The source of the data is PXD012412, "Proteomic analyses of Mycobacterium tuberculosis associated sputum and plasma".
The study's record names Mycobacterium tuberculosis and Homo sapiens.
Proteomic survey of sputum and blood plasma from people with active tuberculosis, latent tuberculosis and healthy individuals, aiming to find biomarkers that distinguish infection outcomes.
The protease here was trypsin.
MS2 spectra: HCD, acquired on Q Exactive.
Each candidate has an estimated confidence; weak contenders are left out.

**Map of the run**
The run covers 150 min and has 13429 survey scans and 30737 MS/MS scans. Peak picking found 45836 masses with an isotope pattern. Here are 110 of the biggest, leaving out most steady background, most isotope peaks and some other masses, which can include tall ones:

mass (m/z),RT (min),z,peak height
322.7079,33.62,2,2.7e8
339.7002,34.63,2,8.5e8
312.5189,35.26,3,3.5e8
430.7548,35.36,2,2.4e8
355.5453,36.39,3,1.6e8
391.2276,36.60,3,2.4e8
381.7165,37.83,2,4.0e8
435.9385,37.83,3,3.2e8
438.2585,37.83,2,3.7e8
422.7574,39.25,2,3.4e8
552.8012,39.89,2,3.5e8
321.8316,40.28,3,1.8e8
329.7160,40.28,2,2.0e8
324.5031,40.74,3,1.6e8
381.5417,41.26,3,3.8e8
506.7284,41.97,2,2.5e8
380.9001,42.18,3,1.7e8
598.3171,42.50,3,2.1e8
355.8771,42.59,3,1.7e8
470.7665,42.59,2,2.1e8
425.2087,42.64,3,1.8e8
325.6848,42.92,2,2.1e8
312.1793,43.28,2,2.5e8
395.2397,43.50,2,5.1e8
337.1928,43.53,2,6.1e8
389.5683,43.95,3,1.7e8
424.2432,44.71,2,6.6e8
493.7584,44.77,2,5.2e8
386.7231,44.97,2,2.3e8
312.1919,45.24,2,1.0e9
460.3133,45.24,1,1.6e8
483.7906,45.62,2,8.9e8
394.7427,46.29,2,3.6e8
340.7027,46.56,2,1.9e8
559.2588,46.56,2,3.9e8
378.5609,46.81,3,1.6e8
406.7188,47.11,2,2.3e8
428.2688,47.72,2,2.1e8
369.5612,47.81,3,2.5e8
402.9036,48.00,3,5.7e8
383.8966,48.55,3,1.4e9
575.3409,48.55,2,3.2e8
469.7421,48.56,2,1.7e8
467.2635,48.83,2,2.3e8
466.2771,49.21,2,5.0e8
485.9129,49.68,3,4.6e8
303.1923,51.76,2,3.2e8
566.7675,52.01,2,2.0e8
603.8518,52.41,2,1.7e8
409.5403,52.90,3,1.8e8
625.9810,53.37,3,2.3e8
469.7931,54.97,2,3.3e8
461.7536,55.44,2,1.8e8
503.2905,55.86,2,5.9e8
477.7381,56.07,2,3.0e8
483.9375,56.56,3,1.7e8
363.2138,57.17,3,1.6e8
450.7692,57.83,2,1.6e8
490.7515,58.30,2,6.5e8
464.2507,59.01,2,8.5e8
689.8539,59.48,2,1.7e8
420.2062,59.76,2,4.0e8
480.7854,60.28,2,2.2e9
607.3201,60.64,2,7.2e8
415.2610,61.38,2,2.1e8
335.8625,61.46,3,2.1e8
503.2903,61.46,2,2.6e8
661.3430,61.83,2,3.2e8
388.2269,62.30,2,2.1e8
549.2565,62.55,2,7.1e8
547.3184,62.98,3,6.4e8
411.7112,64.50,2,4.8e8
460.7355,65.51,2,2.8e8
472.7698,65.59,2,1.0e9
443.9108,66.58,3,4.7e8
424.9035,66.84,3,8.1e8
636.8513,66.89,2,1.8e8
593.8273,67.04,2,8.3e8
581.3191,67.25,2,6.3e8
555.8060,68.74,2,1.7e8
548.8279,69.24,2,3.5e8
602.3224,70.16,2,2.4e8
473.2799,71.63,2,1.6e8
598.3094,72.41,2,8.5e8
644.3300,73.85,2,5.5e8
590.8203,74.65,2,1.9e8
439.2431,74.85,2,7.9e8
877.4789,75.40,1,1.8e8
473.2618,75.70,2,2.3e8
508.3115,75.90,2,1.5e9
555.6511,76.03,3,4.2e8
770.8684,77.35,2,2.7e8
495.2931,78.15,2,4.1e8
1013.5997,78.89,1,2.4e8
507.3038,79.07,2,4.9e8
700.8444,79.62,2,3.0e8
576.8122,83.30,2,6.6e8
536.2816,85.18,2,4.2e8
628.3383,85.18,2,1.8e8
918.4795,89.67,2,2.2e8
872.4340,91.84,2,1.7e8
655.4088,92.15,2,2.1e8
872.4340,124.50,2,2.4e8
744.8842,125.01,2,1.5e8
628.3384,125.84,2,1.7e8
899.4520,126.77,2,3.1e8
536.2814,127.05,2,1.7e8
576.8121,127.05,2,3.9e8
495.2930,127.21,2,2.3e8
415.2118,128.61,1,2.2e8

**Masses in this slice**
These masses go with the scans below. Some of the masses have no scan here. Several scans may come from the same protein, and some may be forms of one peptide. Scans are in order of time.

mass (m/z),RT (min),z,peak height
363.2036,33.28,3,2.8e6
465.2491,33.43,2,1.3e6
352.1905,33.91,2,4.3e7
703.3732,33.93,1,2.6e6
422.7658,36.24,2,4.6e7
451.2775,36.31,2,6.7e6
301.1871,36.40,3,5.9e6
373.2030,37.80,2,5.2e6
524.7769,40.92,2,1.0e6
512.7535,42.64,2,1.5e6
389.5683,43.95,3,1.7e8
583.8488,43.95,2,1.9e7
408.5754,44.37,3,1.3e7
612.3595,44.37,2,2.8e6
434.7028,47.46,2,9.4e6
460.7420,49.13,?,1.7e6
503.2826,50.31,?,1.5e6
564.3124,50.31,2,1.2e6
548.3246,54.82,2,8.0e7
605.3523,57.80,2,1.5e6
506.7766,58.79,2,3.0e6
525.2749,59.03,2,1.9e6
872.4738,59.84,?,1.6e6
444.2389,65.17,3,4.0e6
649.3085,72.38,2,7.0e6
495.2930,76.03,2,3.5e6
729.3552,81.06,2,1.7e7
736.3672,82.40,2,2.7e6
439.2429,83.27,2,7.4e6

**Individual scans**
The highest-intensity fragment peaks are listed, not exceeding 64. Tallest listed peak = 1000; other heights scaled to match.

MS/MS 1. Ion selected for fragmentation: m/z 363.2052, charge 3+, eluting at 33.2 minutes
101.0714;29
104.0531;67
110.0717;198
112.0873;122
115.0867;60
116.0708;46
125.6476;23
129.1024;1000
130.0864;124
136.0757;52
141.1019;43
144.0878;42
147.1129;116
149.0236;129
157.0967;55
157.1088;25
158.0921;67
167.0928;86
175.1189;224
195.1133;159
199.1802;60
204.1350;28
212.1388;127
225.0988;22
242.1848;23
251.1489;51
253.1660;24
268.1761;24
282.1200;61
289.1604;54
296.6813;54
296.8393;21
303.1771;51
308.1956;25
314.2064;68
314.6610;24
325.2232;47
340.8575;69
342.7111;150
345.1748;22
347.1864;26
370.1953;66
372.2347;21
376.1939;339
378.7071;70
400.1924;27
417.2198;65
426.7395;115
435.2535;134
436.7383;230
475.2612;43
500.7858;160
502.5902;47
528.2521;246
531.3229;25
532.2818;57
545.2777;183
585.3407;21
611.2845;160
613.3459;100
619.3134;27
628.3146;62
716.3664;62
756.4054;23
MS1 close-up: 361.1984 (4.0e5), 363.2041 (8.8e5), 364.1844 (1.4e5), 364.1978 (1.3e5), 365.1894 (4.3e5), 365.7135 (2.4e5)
Identified fragments: {"175.1189": "y1", "289.1604": "y2", "376.1939": "y3", "475.2612": "y4", "532.2818": "y5", "619.3134": "y6", "716.3664": "y7", "436.7383": "y8 2+", "500.7858": "y9 2+", "372.2347": "b3", "613.3459": "b6", "157.1088": "y1-H2O", "158.0921": "y1-NH3", "112.0873": "immonium R-NH3"}
Match: SKRPSGVSNR 99%
From: Immunoglobulin lambda variable 2-23 (IGLV2-23, P01705)

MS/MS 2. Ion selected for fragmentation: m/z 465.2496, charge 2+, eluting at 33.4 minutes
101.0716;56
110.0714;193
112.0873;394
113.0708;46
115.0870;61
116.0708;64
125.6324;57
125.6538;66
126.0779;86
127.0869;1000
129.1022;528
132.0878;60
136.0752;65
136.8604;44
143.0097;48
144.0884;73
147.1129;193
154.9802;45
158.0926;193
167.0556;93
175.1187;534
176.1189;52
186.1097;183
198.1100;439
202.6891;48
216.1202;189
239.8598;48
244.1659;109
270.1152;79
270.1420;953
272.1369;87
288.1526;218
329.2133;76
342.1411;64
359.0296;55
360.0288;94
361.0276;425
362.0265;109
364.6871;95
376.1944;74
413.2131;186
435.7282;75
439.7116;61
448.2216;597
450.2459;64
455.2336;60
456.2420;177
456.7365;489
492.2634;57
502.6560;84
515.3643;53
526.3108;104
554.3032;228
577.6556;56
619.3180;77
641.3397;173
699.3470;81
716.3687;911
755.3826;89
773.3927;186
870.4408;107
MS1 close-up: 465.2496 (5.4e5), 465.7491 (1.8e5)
Relative to scan 1, the neutral mass is about 158.11 Da lighter. Shared peaks include that scan's y1, y3, y6 and y7. Shifted by that mass: scan 1's b6 to 455.2336 (b4 here).
Identified fragments: {"175.1187": "y1", "376.1944": "y3", "619.3180": "y6", "716.3687": "y7", "455.2336": "b4", "554.3032": "b5", "641.3397": "b6", "755.3826": "b7", "158.0926": "y1-NH3", "272.1369": "y2-NH3", "699.3470": "y7-NH3", "526.3108": "a5", "456.2420": "precursor-H2O 2+", "456.7365": "precursor-NH3 2+", "112.0873": "immonium R-NH3"}
Match: [Carbamidomethyl]-RPSGVSNR 70%; else other 30%
From: Immunoglobulin lambda variable 2-23 (IGLV2-23, P01705) (or a close relative), if the peptide is right

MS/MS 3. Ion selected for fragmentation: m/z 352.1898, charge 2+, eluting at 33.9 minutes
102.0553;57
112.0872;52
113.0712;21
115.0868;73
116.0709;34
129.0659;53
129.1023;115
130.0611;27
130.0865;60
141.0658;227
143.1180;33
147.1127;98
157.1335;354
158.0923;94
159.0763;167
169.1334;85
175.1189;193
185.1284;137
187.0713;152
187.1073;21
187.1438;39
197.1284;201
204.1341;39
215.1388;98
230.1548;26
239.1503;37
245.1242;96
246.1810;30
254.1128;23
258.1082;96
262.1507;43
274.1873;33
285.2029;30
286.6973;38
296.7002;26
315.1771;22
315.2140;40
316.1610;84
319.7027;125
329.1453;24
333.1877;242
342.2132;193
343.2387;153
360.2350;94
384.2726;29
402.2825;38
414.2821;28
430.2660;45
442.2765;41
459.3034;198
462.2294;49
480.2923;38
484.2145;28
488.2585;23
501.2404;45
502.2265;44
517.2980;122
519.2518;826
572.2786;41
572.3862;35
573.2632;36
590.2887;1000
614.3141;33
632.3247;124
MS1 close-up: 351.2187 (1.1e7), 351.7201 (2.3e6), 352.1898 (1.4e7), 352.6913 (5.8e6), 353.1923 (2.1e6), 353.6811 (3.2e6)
Identified fragments: {"175.1189": "y1", "262.1507": "y2", "333.1877": "y3", "462.2294": "y4", "519.2518": "y5", "590.2887": "y6", "185.1284": "b2", "158.0923": "y1-NH3", "245.1242": "y2-NH3", "315.1771": "y3-H2O", "316.1610": "y3-NH3", "501.2404": "y5-H2O", "502.2265": "y5-NH3", "572.2786": "y6-H2O", "573.2632": "y6-NH3", "157.1335": "a2", "129.0659": "AG internal", "141.0658": "AS-H2O internal", "159.0763": "AS internal", "187.0713": "GE internal", "258.1082": "AGE internal", "329.1453": "AGEA internal", "102.0553": "immonium E", "112.0872": "immonium R-NH3"}
Match: IAGEASR 99%
From: Histone H2B type 1-D (H2BC5, P58876) (or a close relative)

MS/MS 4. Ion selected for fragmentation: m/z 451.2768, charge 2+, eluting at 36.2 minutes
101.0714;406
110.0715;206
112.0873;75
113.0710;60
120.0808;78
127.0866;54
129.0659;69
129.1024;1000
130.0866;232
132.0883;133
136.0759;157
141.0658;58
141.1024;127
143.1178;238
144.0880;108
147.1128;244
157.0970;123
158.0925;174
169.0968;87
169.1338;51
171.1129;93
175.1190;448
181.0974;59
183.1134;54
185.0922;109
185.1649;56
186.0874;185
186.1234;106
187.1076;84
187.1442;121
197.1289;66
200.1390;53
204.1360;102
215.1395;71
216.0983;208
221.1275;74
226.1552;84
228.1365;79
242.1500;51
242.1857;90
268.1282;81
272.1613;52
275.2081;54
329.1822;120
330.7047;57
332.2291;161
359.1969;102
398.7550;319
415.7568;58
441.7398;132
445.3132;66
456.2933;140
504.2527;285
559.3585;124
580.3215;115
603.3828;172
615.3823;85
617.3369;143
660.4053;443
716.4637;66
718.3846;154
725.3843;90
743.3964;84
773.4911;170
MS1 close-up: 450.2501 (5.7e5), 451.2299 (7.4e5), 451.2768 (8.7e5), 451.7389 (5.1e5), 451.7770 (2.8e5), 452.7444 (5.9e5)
Identified fragments: {"147.1128": "y1", "332.2291": "y2", "445.3132": "y3", "660.4053": "y5", "330.7047": "y5 2+", "773.4911": "y6", "129.0659": "b2", "242.1500": "b3", "329.1822": "b4", "129.1024": "y1-H2O", "130.0866": "y1-NH3", "101.0714": "a2", "272.1613": "ALS internal"}
Match: GALSQLK[Carbamidomethyl]K 70%; else other 30%
From: Keratocan (KERA, O60938), if the peptide is right

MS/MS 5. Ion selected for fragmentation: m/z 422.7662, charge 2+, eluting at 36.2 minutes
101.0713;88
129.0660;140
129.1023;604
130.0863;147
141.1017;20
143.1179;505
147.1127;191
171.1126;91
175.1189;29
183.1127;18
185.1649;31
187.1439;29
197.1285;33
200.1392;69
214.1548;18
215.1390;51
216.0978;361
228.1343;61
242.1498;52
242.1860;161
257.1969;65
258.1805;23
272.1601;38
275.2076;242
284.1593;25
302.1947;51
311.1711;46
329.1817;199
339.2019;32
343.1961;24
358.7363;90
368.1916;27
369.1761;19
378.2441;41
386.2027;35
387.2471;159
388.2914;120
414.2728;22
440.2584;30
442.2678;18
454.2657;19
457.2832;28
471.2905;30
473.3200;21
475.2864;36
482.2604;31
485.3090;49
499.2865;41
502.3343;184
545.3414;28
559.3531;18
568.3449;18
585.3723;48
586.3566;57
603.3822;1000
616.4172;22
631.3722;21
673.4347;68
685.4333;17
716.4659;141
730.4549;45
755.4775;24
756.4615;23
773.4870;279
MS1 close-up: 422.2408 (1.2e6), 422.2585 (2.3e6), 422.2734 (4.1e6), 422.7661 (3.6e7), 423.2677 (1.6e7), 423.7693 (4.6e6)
Identified fragments: {"147.1127": "y1", "275.2076": "y2", "388.2914": "y3", "603.3822": "y5", "302.1947": "y5 2+", "716.4659": "y6", "358.7363": "y6 2+", "129.0660": "b2", "242.1498": "b3", "329.1817": "b4", "129.1023": "y1-H2O", "130.0863": "y1-NH3", "257.1969": "y2-H2O", "258.1805": "y2-NH3", "585.3723": "y5-H2O", "586.3566": "y5-NH3", "311.1711": "b4-H2O", "101.0713": "a2", "214.1548": "a3", "216.0978": "SQ internal", "242.1860": "LK internal", "272.1601": "ALS internal", "442.2678": "LSQL internal"}
Match: GALSQLKK 80%; else AGLSQLKK 20%
These differ by one swap of neighbours.
From: Keratocan (KERA, O60938), if the peptide is right

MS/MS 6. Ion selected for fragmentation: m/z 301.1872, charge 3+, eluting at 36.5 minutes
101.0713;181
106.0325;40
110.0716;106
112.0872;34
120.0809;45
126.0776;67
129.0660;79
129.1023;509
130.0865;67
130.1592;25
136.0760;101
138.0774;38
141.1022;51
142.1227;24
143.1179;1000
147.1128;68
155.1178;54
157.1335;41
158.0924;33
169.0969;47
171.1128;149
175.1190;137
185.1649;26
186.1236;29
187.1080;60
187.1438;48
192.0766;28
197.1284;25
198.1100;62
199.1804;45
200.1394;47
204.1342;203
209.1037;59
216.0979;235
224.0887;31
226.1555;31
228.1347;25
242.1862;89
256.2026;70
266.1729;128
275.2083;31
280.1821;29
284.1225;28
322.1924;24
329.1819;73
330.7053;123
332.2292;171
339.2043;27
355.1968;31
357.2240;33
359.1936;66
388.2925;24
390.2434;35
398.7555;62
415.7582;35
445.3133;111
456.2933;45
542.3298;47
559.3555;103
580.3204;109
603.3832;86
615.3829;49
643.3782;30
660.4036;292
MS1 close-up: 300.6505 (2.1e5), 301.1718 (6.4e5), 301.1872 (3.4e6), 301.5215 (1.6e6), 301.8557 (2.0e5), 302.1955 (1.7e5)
Identified fragments: {"147.1128": "y1", "332.2292": "y2", "445.3133": "y3", "660.4036": "y5", "330.7053": "y5 2+", "129.0660": "b2", "329.1819": "b4", "129.1023": "y1-H2O", "130.0865": "y1-NH3", "643.3782": "y5-NH3", "322.1924": "y5-NH3 2+", "101.0713": "a2"}
Match: GALSQLK[Carbamidomethyl]K 65%; else GALSQLKK[Carbamidomethyl] 10%; else other 25%
Localization is not certain.
From: Keratocan (KERA, O60938), if the peptide is right

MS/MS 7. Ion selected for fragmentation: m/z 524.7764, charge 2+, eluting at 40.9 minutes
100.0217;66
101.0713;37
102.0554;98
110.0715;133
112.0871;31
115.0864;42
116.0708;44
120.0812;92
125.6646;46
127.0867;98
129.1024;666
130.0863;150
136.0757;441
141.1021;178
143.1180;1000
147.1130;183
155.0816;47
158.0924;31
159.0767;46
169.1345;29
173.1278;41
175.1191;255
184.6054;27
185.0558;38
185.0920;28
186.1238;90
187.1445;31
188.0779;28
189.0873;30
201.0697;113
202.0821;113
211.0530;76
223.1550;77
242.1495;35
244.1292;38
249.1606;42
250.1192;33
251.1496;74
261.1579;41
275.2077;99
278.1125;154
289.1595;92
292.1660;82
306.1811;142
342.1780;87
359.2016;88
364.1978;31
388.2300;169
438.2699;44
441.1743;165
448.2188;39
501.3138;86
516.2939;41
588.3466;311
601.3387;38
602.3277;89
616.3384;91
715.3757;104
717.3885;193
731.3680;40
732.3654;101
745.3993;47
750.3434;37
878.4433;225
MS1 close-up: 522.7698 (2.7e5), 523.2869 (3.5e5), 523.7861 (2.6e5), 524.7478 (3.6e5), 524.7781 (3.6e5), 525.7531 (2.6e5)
Identified fragments: {"147.1130": "y1", "275.2077": "y2", "438.2699": "y3", "601.3387": "y4", "715.3757": "y5", "878.4433": "y6", "448.2188": "b3", "129.1024": "y1-H2O", "130.0863": "y1-NH3", "143.1180": "a1", "306.1811": "a2", "441.1743": "YNY internal", "136.0757": "immonium Y"}
Match: [Carbamidomethyl]-IYNYYKK 90%
From: Transaldolase (TALDO1, P37837)

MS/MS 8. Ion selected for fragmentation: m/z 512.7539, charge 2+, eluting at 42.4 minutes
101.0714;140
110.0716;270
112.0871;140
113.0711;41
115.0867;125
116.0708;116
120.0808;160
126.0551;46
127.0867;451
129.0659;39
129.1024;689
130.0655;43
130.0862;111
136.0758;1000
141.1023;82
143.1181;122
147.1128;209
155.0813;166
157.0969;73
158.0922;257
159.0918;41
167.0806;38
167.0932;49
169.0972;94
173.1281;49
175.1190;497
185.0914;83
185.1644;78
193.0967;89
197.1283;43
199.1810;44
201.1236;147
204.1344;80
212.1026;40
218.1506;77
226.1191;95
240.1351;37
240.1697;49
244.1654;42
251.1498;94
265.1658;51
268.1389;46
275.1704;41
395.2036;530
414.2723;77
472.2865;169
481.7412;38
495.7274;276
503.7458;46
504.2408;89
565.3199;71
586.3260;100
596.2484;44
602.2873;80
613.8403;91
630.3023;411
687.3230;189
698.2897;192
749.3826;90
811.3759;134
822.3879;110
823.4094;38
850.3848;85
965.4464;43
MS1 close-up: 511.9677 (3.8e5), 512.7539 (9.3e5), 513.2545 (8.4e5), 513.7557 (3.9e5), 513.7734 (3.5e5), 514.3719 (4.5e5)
Identified fragments: {"175.1190": "y1", "395.2036": "y3", "698.2897": "y6", "811.3759": "y7", "630.3023": "b5", "687.3230": "b6", "850.3848": "b7", "158.0922": "y1-NH3", "822.3879": "a7", "503.7458": "precursor-H2O 2+", "504.2408": "precursor-NH3 2+", "112.0871": "immonium R-NH3", "136.0758": "immonium Y"}
Match: [Carbamidomethyl]-RLGMDGYR 75%; else other 25%
From: Lysozyme C (LYZ, P61626), if the peptide is right

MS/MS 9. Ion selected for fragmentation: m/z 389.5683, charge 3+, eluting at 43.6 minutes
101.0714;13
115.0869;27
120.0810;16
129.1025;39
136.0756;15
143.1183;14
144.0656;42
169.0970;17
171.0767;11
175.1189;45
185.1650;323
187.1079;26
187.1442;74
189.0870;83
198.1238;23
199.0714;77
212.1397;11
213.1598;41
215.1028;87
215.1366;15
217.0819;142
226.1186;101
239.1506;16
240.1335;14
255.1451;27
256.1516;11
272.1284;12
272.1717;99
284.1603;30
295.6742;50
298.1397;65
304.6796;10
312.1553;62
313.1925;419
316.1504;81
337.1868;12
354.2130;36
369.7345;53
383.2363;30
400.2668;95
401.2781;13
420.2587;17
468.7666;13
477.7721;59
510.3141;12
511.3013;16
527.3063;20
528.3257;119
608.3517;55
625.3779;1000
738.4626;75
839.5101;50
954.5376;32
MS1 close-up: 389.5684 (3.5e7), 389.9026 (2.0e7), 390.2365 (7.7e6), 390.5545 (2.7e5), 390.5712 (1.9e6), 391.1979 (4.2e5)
Identified fragments: {"175.1189": "y1", "272.1717": "y2", "400.2668": "y3", "528.3257": "y4", "625.3779": "y5", "313.1925": "y5 2+", "738.4626": "y6", "369.7345": "y6 2+", "839.5101": "y7", "420.2587": "y7 2+", "954.5376": "y8", "477.7721": "y8 2+", "527.3063": "y9 2+", "213.1598": "b2", "255.1451": "y2-NH3", "383.2363": "y3-NH3", "510.3141": "y4-H2O", "511.3013": "y4-NH3", "256.1516": "y4-NH3 2+", "608.3517": "y5-NH3", "304.6796": "y5-NH3 2+", "468.7666": "y8-H2O 2+", "185.1650": "a2", "187.1079": "VD-CO internal", "189.0870": "DT-CO internal", "198.1238": "PQ-CO internal", "199.0714": "DT-H2O internal", "215.1028": "VD internal", "217.0819": "DT internal", "226.1186": "PQ internal", "298.1397": "VDT-H2O internal", "316.1504": "VDT internal", "354.2130": "PQK internal", "101.0714": "immonium Q"}
Match: LVDTLPQKPR 99%
From: Uteroglobin (SCGB1A1, P11684)

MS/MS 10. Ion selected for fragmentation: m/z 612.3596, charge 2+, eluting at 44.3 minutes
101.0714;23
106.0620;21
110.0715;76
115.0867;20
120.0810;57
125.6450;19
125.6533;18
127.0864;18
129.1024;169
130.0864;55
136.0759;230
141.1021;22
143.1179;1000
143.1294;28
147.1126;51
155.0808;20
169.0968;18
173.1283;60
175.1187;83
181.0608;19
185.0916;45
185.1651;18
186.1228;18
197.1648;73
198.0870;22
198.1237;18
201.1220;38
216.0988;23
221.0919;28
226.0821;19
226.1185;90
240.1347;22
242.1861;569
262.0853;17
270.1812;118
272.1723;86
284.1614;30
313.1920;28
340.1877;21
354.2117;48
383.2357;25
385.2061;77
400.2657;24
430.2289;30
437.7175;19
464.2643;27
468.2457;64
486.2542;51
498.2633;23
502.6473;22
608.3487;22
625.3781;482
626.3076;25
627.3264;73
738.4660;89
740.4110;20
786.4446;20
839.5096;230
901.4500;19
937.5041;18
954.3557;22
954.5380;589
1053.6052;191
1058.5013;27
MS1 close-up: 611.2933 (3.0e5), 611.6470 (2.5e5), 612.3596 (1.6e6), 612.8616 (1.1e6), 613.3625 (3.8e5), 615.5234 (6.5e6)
Against scan 9, this peptide measures about 57.02 Da heavier. The peaks in common include scan 9's y1, y2, y3, y5, y5 2+, y6, y7 and y8. Shifted by that mass: scan 9's b2 to 270.1812.
Identified fragments: {"175.1187": "y1", "272.1723": "y2", "400.2657": "y3", "625.3781": "y5", "313.1920": "y5 2+", "738.4660": "y6", "839.5096": "y7", "954.5380": "y8", "1053.6052": "y9", "270.1812": "b2", "385.2061": "b3", "486.2542": "b4", "383.2357": "y3-NH3", "608.3487": "y5-NH3", "937.5041": "y8-NH3", "468.2457": "b4-H2O", "143.1179": "a1", "242.1861": "a2", "198.1237": "PQ-CO internal", "226.1185": "PQ internal", "354.2117": "PQK internal", "101.0714": "immonium Q"}
Match: [Carbamidomethyl]-LVDTLPQKPR 85%; else other 15%
From: Uteroglobin (SCGB1A1, P11684)

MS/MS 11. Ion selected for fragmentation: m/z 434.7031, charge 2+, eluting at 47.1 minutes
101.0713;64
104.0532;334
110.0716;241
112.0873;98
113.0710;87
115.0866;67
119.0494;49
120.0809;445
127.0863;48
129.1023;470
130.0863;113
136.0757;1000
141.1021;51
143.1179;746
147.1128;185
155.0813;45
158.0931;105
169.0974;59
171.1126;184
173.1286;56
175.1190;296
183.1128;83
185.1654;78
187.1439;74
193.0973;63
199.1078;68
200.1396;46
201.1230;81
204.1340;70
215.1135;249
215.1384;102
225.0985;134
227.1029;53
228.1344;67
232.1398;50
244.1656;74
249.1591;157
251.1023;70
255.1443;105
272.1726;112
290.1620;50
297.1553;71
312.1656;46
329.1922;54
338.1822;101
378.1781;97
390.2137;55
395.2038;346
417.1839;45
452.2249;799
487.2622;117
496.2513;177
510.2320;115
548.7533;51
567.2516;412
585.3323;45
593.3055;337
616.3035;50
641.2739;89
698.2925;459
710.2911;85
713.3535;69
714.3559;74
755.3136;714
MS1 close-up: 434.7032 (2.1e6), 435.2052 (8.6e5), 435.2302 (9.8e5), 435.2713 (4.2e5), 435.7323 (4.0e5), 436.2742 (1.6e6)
Identified fragments: {"175.1190": "y1", "338.1822": "y2", "395.2038": "y3", "567.2516": "y4", "698.2925": "y5", "755.3136": "y6", "171.1126": "b2", "158.0931": "y1-NH3", "378.1781": "y3-NH3", "143.1179": "a2", "104.0532": "immonium M", "112.0873": "immonium R-NH3", "136.0757": "immonium Y"}
Match: LGMD[Carbamidomethyl]GYR 60%; else [Carbamidomethyl]-LGMDGYR 10%; else other 30%
Localization is not certain.
From: Lysozyme C (LYZ, P61626), if the peptide is right

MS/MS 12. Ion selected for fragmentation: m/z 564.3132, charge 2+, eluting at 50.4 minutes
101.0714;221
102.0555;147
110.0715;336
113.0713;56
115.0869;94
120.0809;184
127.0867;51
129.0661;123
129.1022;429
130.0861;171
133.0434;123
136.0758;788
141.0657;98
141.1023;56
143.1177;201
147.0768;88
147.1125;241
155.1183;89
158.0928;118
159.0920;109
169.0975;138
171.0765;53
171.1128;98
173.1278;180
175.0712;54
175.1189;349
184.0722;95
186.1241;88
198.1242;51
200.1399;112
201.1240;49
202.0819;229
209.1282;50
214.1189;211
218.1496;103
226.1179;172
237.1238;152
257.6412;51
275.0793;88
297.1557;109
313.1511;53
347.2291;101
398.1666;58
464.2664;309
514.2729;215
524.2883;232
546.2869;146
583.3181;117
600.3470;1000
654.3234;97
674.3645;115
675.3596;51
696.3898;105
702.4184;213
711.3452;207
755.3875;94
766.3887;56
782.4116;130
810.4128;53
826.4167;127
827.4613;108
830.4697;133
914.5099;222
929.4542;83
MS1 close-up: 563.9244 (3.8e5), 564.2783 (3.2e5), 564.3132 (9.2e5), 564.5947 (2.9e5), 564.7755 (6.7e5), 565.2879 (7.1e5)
Identified fragments: {"175.1189": "y1", "600.3470": "y5", "914.5099": "y8", "214.1189": "b2", "158.0928": "y1-NH3", "583.3181": "y5-NH3", "398.1666": "b4-NH3", "186.1241": "a2", "313.1511": "PTN internal"}
Match: VNSNIPTNLR 75%; else other 25%
From: Fibrinogen beta chain (FGB, P02675), if the peptide is right

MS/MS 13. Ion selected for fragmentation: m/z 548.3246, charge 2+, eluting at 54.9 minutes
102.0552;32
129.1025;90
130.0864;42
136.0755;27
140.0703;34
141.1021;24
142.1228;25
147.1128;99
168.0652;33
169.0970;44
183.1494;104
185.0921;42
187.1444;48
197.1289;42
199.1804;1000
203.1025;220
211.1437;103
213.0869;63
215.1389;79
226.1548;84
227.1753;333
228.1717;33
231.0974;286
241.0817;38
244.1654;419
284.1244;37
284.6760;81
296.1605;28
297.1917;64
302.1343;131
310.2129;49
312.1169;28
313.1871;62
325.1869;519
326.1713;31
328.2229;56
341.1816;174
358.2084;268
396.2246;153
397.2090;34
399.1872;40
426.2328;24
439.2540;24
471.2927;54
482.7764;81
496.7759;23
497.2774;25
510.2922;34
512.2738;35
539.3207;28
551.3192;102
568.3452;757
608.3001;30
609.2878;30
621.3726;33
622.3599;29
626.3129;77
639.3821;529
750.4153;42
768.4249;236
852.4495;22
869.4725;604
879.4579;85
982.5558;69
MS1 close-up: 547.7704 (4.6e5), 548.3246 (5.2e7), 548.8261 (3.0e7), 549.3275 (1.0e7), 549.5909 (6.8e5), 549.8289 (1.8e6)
Identified fragments: {"147.1128": "y1", "244.1654": "y2", "358.2084": "y3", "471.2927": "y4", "568.3452": "y5", "284.6760": "y5 2+", "639.3821": "y6", "768.4249": "y7", "869.4725": "y8", "982.5558": "y9", "227.1753": "b2", "328.2229": "b3", "129.1025": "y1-H2O", "130.0864": "y1-NH3", "226.1548": "y2-H2O", "341.1816": "y3-NH3", "551.3192": "y5-NH3", "622.3599": "y6-NH3", "750.4153": "y7-H2O", "852.4495": "y8-NH3", "426.2328": "y8-H2O 2+", "482.7764": "y9-H2O 2+", "310.2129": "b3-H2O", "439.2540": "b4-H2O", "510.2922": "b5-H2O", "199.1804": "a2", "539.3207": "precursor-H2O 2+", "141.1021": "AP-CO internal", "169.0970": "AP internal", "183.1494": "PL-CO internal", "187.1444": "LT-CO internal", "197.1289": "LT-H2O internal", "203.1025": "TE-CO internal", "211.1437": "PL internal", "213.0869": "TE-H2O internal", "215.1389": "LT internal", "231.0974": "TE internal", "284.1244": "TEA-H2O internal", "302.1343": "TEA internal", "325.1869": "PLN internal", "396.2246": "APLN internal", "399.1872": "TEAP internal", "102.0552": "immonium E"}
Match: LLTEAPLNPK 99%
From: Actin, cytoplasmic 2 (ACTG1, P63261) (or a close relative)

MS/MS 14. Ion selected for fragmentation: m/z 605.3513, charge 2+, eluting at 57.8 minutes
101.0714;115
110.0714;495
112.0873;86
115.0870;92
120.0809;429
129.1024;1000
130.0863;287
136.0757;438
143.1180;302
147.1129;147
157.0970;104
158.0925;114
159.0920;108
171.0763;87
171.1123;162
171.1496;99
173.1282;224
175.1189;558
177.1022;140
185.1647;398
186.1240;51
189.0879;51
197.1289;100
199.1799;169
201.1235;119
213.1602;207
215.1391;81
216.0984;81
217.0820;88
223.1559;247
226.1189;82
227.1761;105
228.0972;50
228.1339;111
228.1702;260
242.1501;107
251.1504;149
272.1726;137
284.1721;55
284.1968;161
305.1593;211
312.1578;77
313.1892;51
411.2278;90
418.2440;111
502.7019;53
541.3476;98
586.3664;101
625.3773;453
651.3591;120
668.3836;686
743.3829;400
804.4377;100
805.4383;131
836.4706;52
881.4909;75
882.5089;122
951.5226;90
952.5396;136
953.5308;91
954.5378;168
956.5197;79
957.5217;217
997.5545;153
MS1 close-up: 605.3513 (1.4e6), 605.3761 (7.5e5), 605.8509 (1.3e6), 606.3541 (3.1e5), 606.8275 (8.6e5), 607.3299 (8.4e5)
Against scan 9, this peptide measures about 43.00 Da heavier. Shared peaks include that scan's b2, y1 and y2. Moved by the same mass: that scan's y5 to 668.3836, y7 to 882.5089, y8 to 997.5545.
Identified fragments: {"175.1189": "y1", "272.1726": "y2", "668.3836": "y5", "882.5089": "y7", "997.5545": "y8", "213.1602": "b2", "158.0925": "y1-NH3", "651.3591": "y5-NH3", "411.2278": "b4-H2O", "185.1647": "a2", "101.0714": "immonium Q", "112.0873": "immonium R-NH3"}
Match: LVDTLPQK[Carbamyl]PR 90%
From: Uteroglobin (SCGB1A1, P11684)

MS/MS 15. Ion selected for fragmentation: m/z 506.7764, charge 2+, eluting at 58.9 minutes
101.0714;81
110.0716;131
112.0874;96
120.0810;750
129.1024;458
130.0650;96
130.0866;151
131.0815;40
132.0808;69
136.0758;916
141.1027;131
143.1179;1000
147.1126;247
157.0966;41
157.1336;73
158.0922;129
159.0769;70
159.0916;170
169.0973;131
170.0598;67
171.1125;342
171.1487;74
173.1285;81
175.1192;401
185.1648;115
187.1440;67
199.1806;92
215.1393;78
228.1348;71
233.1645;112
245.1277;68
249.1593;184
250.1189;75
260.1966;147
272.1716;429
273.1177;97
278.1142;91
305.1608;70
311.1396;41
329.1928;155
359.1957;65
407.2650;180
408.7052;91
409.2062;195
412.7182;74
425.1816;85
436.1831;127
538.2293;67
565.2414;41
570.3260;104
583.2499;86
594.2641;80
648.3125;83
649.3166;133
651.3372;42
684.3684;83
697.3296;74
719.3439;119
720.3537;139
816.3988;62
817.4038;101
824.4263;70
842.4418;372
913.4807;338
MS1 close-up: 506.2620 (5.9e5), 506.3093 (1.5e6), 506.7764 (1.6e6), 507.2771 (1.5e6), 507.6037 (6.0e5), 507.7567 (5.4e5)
Identified fragments: {"147.1126": "y1", "260.1966": "y2", "407.2650": "y3", "570.3260": "y4", "684.3684": "y5", "842.4418": "y7", "913.4807": "y8", "171.1125": "b2", "228.1348": "b3", "129.1024": "y1-H2O", "130.0866": "y1-NH3", "824.4263": "y7-H2O", "412.7182": "y7-H2O 2+", "143.1179": "a2", "131.0815": "GT-CO internal", "159.0769": "GT internal", "250.1189": "NY-CO internal", "273.1177": "GTN internal", "278.1142": "NY internal", "311.1396": "YF internal", "425.1816": "NYF internal", "436.1831": "GTNY internal", "120.0810": "immonium F", "136.0758": "immonium Y"}
Match: VAGTNYFIK 99%
From: Cystatin-B (CSTB, P04080)

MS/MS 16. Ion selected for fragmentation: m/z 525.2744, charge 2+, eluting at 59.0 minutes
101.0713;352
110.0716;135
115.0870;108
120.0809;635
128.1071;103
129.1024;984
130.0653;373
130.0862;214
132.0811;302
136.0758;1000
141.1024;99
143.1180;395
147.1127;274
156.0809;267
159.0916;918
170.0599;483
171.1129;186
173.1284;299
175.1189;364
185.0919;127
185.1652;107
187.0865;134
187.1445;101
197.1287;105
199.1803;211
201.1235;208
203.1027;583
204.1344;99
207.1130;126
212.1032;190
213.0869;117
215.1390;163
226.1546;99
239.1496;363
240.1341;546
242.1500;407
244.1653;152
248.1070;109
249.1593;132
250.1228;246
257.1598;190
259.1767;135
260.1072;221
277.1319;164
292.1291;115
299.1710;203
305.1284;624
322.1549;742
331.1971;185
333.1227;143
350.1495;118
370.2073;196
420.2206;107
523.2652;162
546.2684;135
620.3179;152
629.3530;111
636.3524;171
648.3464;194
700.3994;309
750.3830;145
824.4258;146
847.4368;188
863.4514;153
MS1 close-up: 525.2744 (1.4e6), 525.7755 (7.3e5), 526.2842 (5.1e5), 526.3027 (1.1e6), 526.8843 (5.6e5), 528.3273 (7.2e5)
Identified fragments: {"203.1027": "y2", "331.1971": "y3", "629.3530": "y6", "700.3994": "y7", "863.4514": "y8", "350.1495": "b2", "847.4368": "b7", "185.0919": "y2-H2O", "322.1549": "a2", "242.1500": "AGL internal", "292.1291": "YAG internal", "299.1710": "GLQ internal", "370.2073": "AGLQ internal", "101.0713": "immonium Q", "136.0758": "immonium Y", "159.0916": "immonium W"}
Match: WYAGLQKPS 80%; else other 20%
From: Translocator protein (TSPO, P30536), if the peptide is right

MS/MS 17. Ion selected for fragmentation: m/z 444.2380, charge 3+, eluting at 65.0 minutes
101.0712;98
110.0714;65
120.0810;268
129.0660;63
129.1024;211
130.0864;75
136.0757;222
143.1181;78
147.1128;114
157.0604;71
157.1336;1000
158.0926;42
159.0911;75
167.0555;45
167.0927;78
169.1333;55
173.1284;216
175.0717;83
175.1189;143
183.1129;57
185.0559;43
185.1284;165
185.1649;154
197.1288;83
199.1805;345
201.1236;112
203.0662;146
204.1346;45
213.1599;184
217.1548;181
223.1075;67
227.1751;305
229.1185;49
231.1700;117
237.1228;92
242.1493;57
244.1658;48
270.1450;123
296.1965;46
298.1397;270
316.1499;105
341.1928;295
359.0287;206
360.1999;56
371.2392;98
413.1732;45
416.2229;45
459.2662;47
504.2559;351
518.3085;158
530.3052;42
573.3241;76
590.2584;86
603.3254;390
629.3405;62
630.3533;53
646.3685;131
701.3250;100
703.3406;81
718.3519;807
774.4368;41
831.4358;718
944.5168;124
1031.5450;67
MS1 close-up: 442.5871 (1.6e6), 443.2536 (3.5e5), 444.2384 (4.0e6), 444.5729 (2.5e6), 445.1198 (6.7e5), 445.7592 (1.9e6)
Identified fragments: none
Match: no confident match

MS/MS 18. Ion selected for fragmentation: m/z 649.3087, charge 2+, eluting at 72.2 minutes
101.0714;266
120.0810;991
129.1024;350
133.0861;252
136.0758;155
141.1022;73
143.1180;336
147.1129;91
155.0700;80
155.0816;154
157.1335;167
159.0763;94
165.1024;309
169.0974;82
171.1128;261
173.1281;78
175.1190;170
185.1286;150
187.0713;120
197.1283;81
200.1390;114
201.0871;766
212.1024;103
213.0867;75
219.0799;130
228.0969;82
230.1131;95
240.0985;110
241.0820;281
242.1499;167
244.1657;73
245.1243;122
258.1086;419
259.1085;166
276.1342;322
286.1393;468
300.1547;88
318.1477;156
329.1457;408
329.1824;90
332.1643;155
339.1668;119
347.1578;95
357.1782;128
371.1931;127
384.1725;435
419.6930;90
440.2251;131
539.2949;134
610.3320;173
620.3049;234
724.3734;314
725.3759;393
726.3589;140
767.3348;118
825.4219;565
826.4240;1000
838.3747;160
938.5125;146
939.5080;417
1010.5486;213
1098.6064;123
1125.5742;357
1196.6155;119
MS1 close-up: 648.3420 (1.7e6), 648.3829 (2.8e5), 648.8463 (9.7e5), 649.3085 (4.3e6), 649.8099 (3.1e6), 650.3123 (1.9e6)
Identified fragments: none
Match: unassigned

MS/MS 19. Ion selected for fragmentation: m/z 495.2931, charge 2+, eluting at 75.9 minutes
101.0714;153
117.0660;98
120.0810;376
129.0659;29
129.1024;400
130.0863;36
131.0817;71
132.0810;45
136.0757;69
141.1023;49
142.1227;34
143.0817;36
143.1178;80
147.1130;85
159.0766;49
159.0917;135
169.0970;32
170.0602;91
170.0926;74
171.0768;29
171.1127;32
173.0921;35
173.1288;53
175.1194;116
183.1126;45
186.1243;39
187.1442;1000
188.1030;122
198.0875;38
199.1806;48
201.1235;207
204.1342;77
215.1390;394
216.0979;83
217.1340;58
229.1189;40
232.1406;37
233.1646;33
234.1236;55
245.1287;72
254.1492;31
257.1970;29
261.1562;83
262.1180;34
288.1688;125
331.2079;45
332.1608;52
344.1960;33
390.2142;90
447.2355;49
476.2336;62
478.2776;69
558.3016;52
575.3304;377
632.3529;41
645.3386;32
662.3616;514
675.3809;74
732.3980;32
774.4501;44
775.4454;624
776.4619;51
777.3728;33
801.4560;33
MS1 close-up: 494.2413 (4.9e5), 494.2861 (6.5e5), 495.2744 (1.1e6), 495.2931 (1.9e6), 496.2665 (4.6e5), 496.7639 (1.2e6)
Identified fragments: {"175.1194": "y1", "232.1406": "y2", "331.2079": "y3", "478.2776": "y4", "575.3304": "y5", "288.1688": "y5 2+", "662.3616": "y6", "775.4454": "y7", "215.1390": "b2", "558.3016": "y5-NH3", "645.3386": "y6-NH3", "187.1442": "a2", "173.1288": "IS-CO internal", "183.1126": "IS-H2O internal", "201.1235": "IS internal", "217.1340": "PF-CO internal", "245.1287": "PF internal", "332.1608": "SPF internal", "344.1960": "PFV internal", "120.0810": "immonium F"}
Match: TLISPFVGR 99%
From: Transaldolase (TALDO1, P37837)

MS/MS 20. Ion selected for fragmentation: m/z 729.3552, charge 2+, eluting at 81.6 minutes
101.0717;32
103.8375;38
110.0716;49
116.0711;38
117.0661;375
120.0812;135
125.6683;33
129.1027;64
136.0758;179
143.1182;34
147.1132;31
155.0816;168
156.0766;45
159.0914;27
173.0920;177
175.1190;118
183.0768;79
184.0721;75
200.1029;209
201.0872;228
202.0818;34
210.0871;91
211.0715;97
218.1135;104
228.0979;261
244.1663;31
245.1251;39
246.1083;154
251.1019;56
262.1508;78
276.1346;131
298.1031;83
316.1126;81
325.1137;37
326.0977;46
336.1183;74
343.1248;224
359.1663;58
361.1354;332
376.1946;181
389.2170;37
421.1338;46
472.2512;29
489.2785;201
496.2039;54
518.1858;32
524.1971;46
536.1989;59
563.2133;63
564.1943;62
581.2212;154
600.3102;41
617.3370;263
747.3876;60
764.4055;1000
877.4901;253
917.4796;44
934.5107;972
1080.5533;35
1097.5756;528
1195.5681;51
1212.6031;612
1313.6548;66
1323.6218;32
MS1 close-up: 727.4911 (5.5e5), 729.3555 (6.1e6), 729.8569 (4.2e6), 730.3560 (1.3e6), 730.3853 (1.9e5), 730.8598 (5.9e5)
Identified fragments: {"175.1190": "y1", "262.1508": "y2", "376.1946": "y3", "489.2785": "y4", "617.3370": "y5", "764.4055": "y6", "877.4901": "y7", "934.5107": "y8", "1097.5756": "y9", "1212.6031": "y10", "1313.6548": "y11", "246.1083": "b2", "361.1354": "b3", "524.1971": "b4", "581.2212": "b5", "245.1251": "y2-NH3", "359.1663": "y3-NH3", "472.2512": "y4-NH3", "600.3102": "y5-NH3", "917.4796": "y8-NH3", "1080.5533": "y9-NH3", "1195.5681": "y10-NH3", "228.0979": "b2-H2O", "343.1248": "b3-H2O", "563.2133": "b5-H2O", "117.0661": "a1", "218.1135": "a2", "496.2039": "a4", "184.0721": "NS-H2O internal", "202.0818": "NS internal", "276.1346": "FQ internal", "336.1183": "DYG internal", "389.2170": "IFQ internal", "101.0717": "immonium Q", "120.0812": "immonium F", "136.0758": "immonium Y"}
Match: [Carbamidomethyl]-STDYGIFQINSR 85%; else other 15%
From: Lysozyme C (LYZ, P61626)

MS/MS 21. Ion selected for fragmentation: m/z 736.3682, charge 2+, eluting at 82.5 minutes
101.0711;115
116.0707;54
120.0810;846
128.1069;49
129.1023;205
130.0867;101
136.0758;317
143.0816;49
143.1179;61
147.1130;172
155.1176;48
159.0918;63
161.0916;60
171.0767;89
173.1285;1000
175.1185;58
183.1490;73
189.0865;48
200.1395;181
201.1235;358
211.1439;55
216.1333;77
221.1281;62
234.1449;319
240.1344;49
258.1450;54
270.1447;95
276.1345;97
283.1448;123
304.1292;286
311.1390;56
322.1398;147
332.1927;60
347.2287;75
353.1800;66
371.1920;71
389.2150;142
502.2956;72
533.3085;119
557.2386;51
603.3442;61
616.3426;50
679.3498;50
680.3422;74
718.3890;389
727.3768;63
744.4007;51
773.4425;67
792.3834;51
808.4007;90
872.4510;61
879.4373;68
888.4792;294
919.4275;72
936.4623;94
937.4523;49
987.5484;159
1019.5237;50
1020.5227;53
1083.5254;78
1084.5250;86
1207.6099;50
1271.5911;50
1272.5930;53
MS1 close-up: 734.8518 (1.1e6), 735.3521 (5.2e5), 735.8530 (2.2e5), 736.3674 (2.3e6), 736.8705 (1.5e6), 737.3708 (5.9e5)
Identified fragments: {"147.1130": "y1", "234.1449": "y2", "347.2287": "y3", "533.3085": "y4", "680.3422": "y5", "808.4007": "y6", "936.4623": "y7", "1083.5254": "y8", "201.1235": "b2", "792.3834": "b7", "129.1023": "y1-H2O", "130.0867": "y1-NH3", "216.1333": "y2-H2O", "616.3426": "y5-CH4SO", "744.4007": "y6-CH4SO", "919.4275": "y7-NH3", "1019.5237": "y8-CH4SO", "1207.6099": "y10-CH4SO", "270.1447": "b3-H2O", "371.1920": "b4-H2O", "173.1285": "a2", "161.0916": "ST-CO internal", "171.0767": "ST-H2O internal", "189.0865": "ST internal", "276.1345": "FQ internal", "101.0711": "immonium Q", "120.0810": "immonium F", "159.0918": "immonium W", "1020.5227": "y8-CH4SO isotope", "1084.5250": "y8 isotope"}
Match: SLSTFQQM[Oxidation]WISK 98%
From: Actin, cytoplasmic 2 (ACTG1, P63261) (or a close relative)

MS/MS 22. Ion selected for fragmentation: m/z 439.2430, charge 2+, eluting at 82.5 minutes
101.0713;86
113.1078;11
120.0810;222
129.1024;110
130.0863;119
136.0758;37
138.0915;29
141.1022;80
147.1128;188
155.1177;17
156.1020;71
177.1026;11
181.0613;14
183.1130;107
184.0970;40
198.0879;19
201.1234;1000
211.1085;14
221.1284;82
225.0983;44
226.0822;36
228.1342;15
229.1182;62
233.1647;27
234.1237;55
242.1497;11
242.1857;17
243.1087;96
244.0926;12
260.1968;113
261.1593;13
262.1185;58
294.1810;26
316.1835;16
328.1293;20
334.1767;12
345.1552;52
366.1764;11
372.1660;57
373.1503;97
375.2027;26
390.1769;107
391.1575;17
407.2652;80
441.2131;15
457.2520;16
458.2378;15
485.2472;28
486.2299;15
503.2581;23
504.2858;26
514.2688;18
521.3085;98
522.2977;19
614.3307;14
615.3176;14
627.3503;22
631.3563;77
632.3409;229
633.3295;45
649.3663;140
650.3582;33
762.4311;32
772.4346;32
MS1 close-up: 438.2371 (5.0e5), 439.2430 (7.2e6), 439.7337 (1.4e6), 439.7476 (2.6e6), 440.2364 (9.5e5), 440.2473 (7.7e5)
Identified fragments: {"147.1128": "y1", "260.1968": "y2", "228.1342": "b2", "375.2027": "b3", "503.2581": "b4", "129.1024": "y1-H2O", "130.0863": "y1-NH3", "242.1857": "y2-H2O", "632.3409": "y5-H2O", "633.3295": "y5-NH3", "485.2472": "b4-H2O", "486.2299": "b4-NH3", "101.0713": "immonium Q", "120.0810": "immonium F"}
Match: [Carbamyl]-ALFQDIK 85%; else DLQNFLK 10%
More than one sequence is compatible with the scan.
From: Ferritin light chain (FTL, P02792)

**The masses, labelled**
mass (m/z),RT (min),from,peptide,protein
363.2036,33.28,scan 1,SKRPSGVSNR,IGLV2-23
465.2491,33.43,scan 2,[Carbamidomethyl]-RPSGVSNR (uncertain),"IGLV2-23 (or a close relative), if the peptide is right"
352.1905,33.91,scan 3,IAGEASR,H2BC5 (or a close relative)
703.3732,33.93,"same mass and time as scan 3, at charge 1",IAGEASR,H2BC5 (or a close relative)
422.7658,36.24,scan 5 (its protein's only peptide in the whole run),GALSQLKK (uncertain),"KERA, if the peptide is right (rests on one peptide)"
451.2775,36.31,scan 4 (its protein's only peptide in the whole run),GALSQLK[Carbamidomethyl]K (uncertain),"KERA, if the peptide is right (rests on one peptide)"
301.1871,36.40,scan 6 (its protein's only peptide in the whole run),GALSQLK[Carbamidomethyl]K (uncertain),"KERA, if the peptide is right (rests on one peptide)"
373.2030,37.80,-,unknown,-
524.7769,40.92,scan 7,[Carbamidomethyl]-IYNYYKK,TALDO1
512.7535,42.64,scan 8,[Carbamidomethyl]-RLGMDGYR (uncertain),"LYZ, if the peptide is right"
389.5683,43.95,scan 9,LVDTLPQKPR,SCGB1A1
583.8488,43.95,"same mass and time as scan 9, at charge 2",LVDTLPQKPR,SCGB1A1
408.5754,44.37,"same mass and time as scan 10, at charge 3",[Carbamidomethyl]-LVDTLPQKPR,SCGB1A1
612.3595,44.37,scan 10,[Carbamidomethyl]-LVDTLPQKPR,SCGB1A1
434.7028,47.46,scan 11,LGMD[Carbamidomethyl]GYR (uncertain),"LYZ, if the peptide is right"
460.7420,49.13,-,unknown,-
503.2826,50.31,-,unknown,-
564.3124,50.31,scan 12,VNSNIPTNLR (uncertain),"FGB, if the peptide is right"
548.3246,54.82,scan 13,LLTEAPLNPK,ACTG1 (or a close relative)
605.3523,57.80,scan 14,LVDTLPQK[Carbamyl]PR,SCGB1A1
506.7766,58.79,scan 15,VAGTNYFIK,CSTB
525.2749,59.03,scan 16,WYAGLQKPS (uncertain),"TSPO, if the peptide is right"
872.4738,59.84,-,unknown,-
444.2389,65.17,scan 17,unknown,-
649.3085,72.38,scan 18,unknown,-
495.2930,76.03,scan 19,TLISPFVGR,TALDO1
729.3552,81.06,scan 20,[Carbamidomethyl]-STDYGIFQINSR,LYZ
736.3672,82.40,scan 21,SLSTFQQM[Oxidation]WISK,ACTG1 (or a close relative)
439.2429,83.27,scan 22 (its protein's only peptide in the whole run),[Carbamyl]-ALFQDIK,FTL (rests on one peptide)

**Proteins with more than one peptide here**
- Scans 7 and 19: 2 peptides of Transaldolase (TALDO1, P37837). These scans cover residues 184-192 and 220-226 of its 337 residues.
- Scans 13 and 21: 2 peptides of Actin, cytoplasmic 2 (ACTG1, P63261). These scans cover residues 104-113 and 348-359 of its 375 residues. Each could also come from a close relative.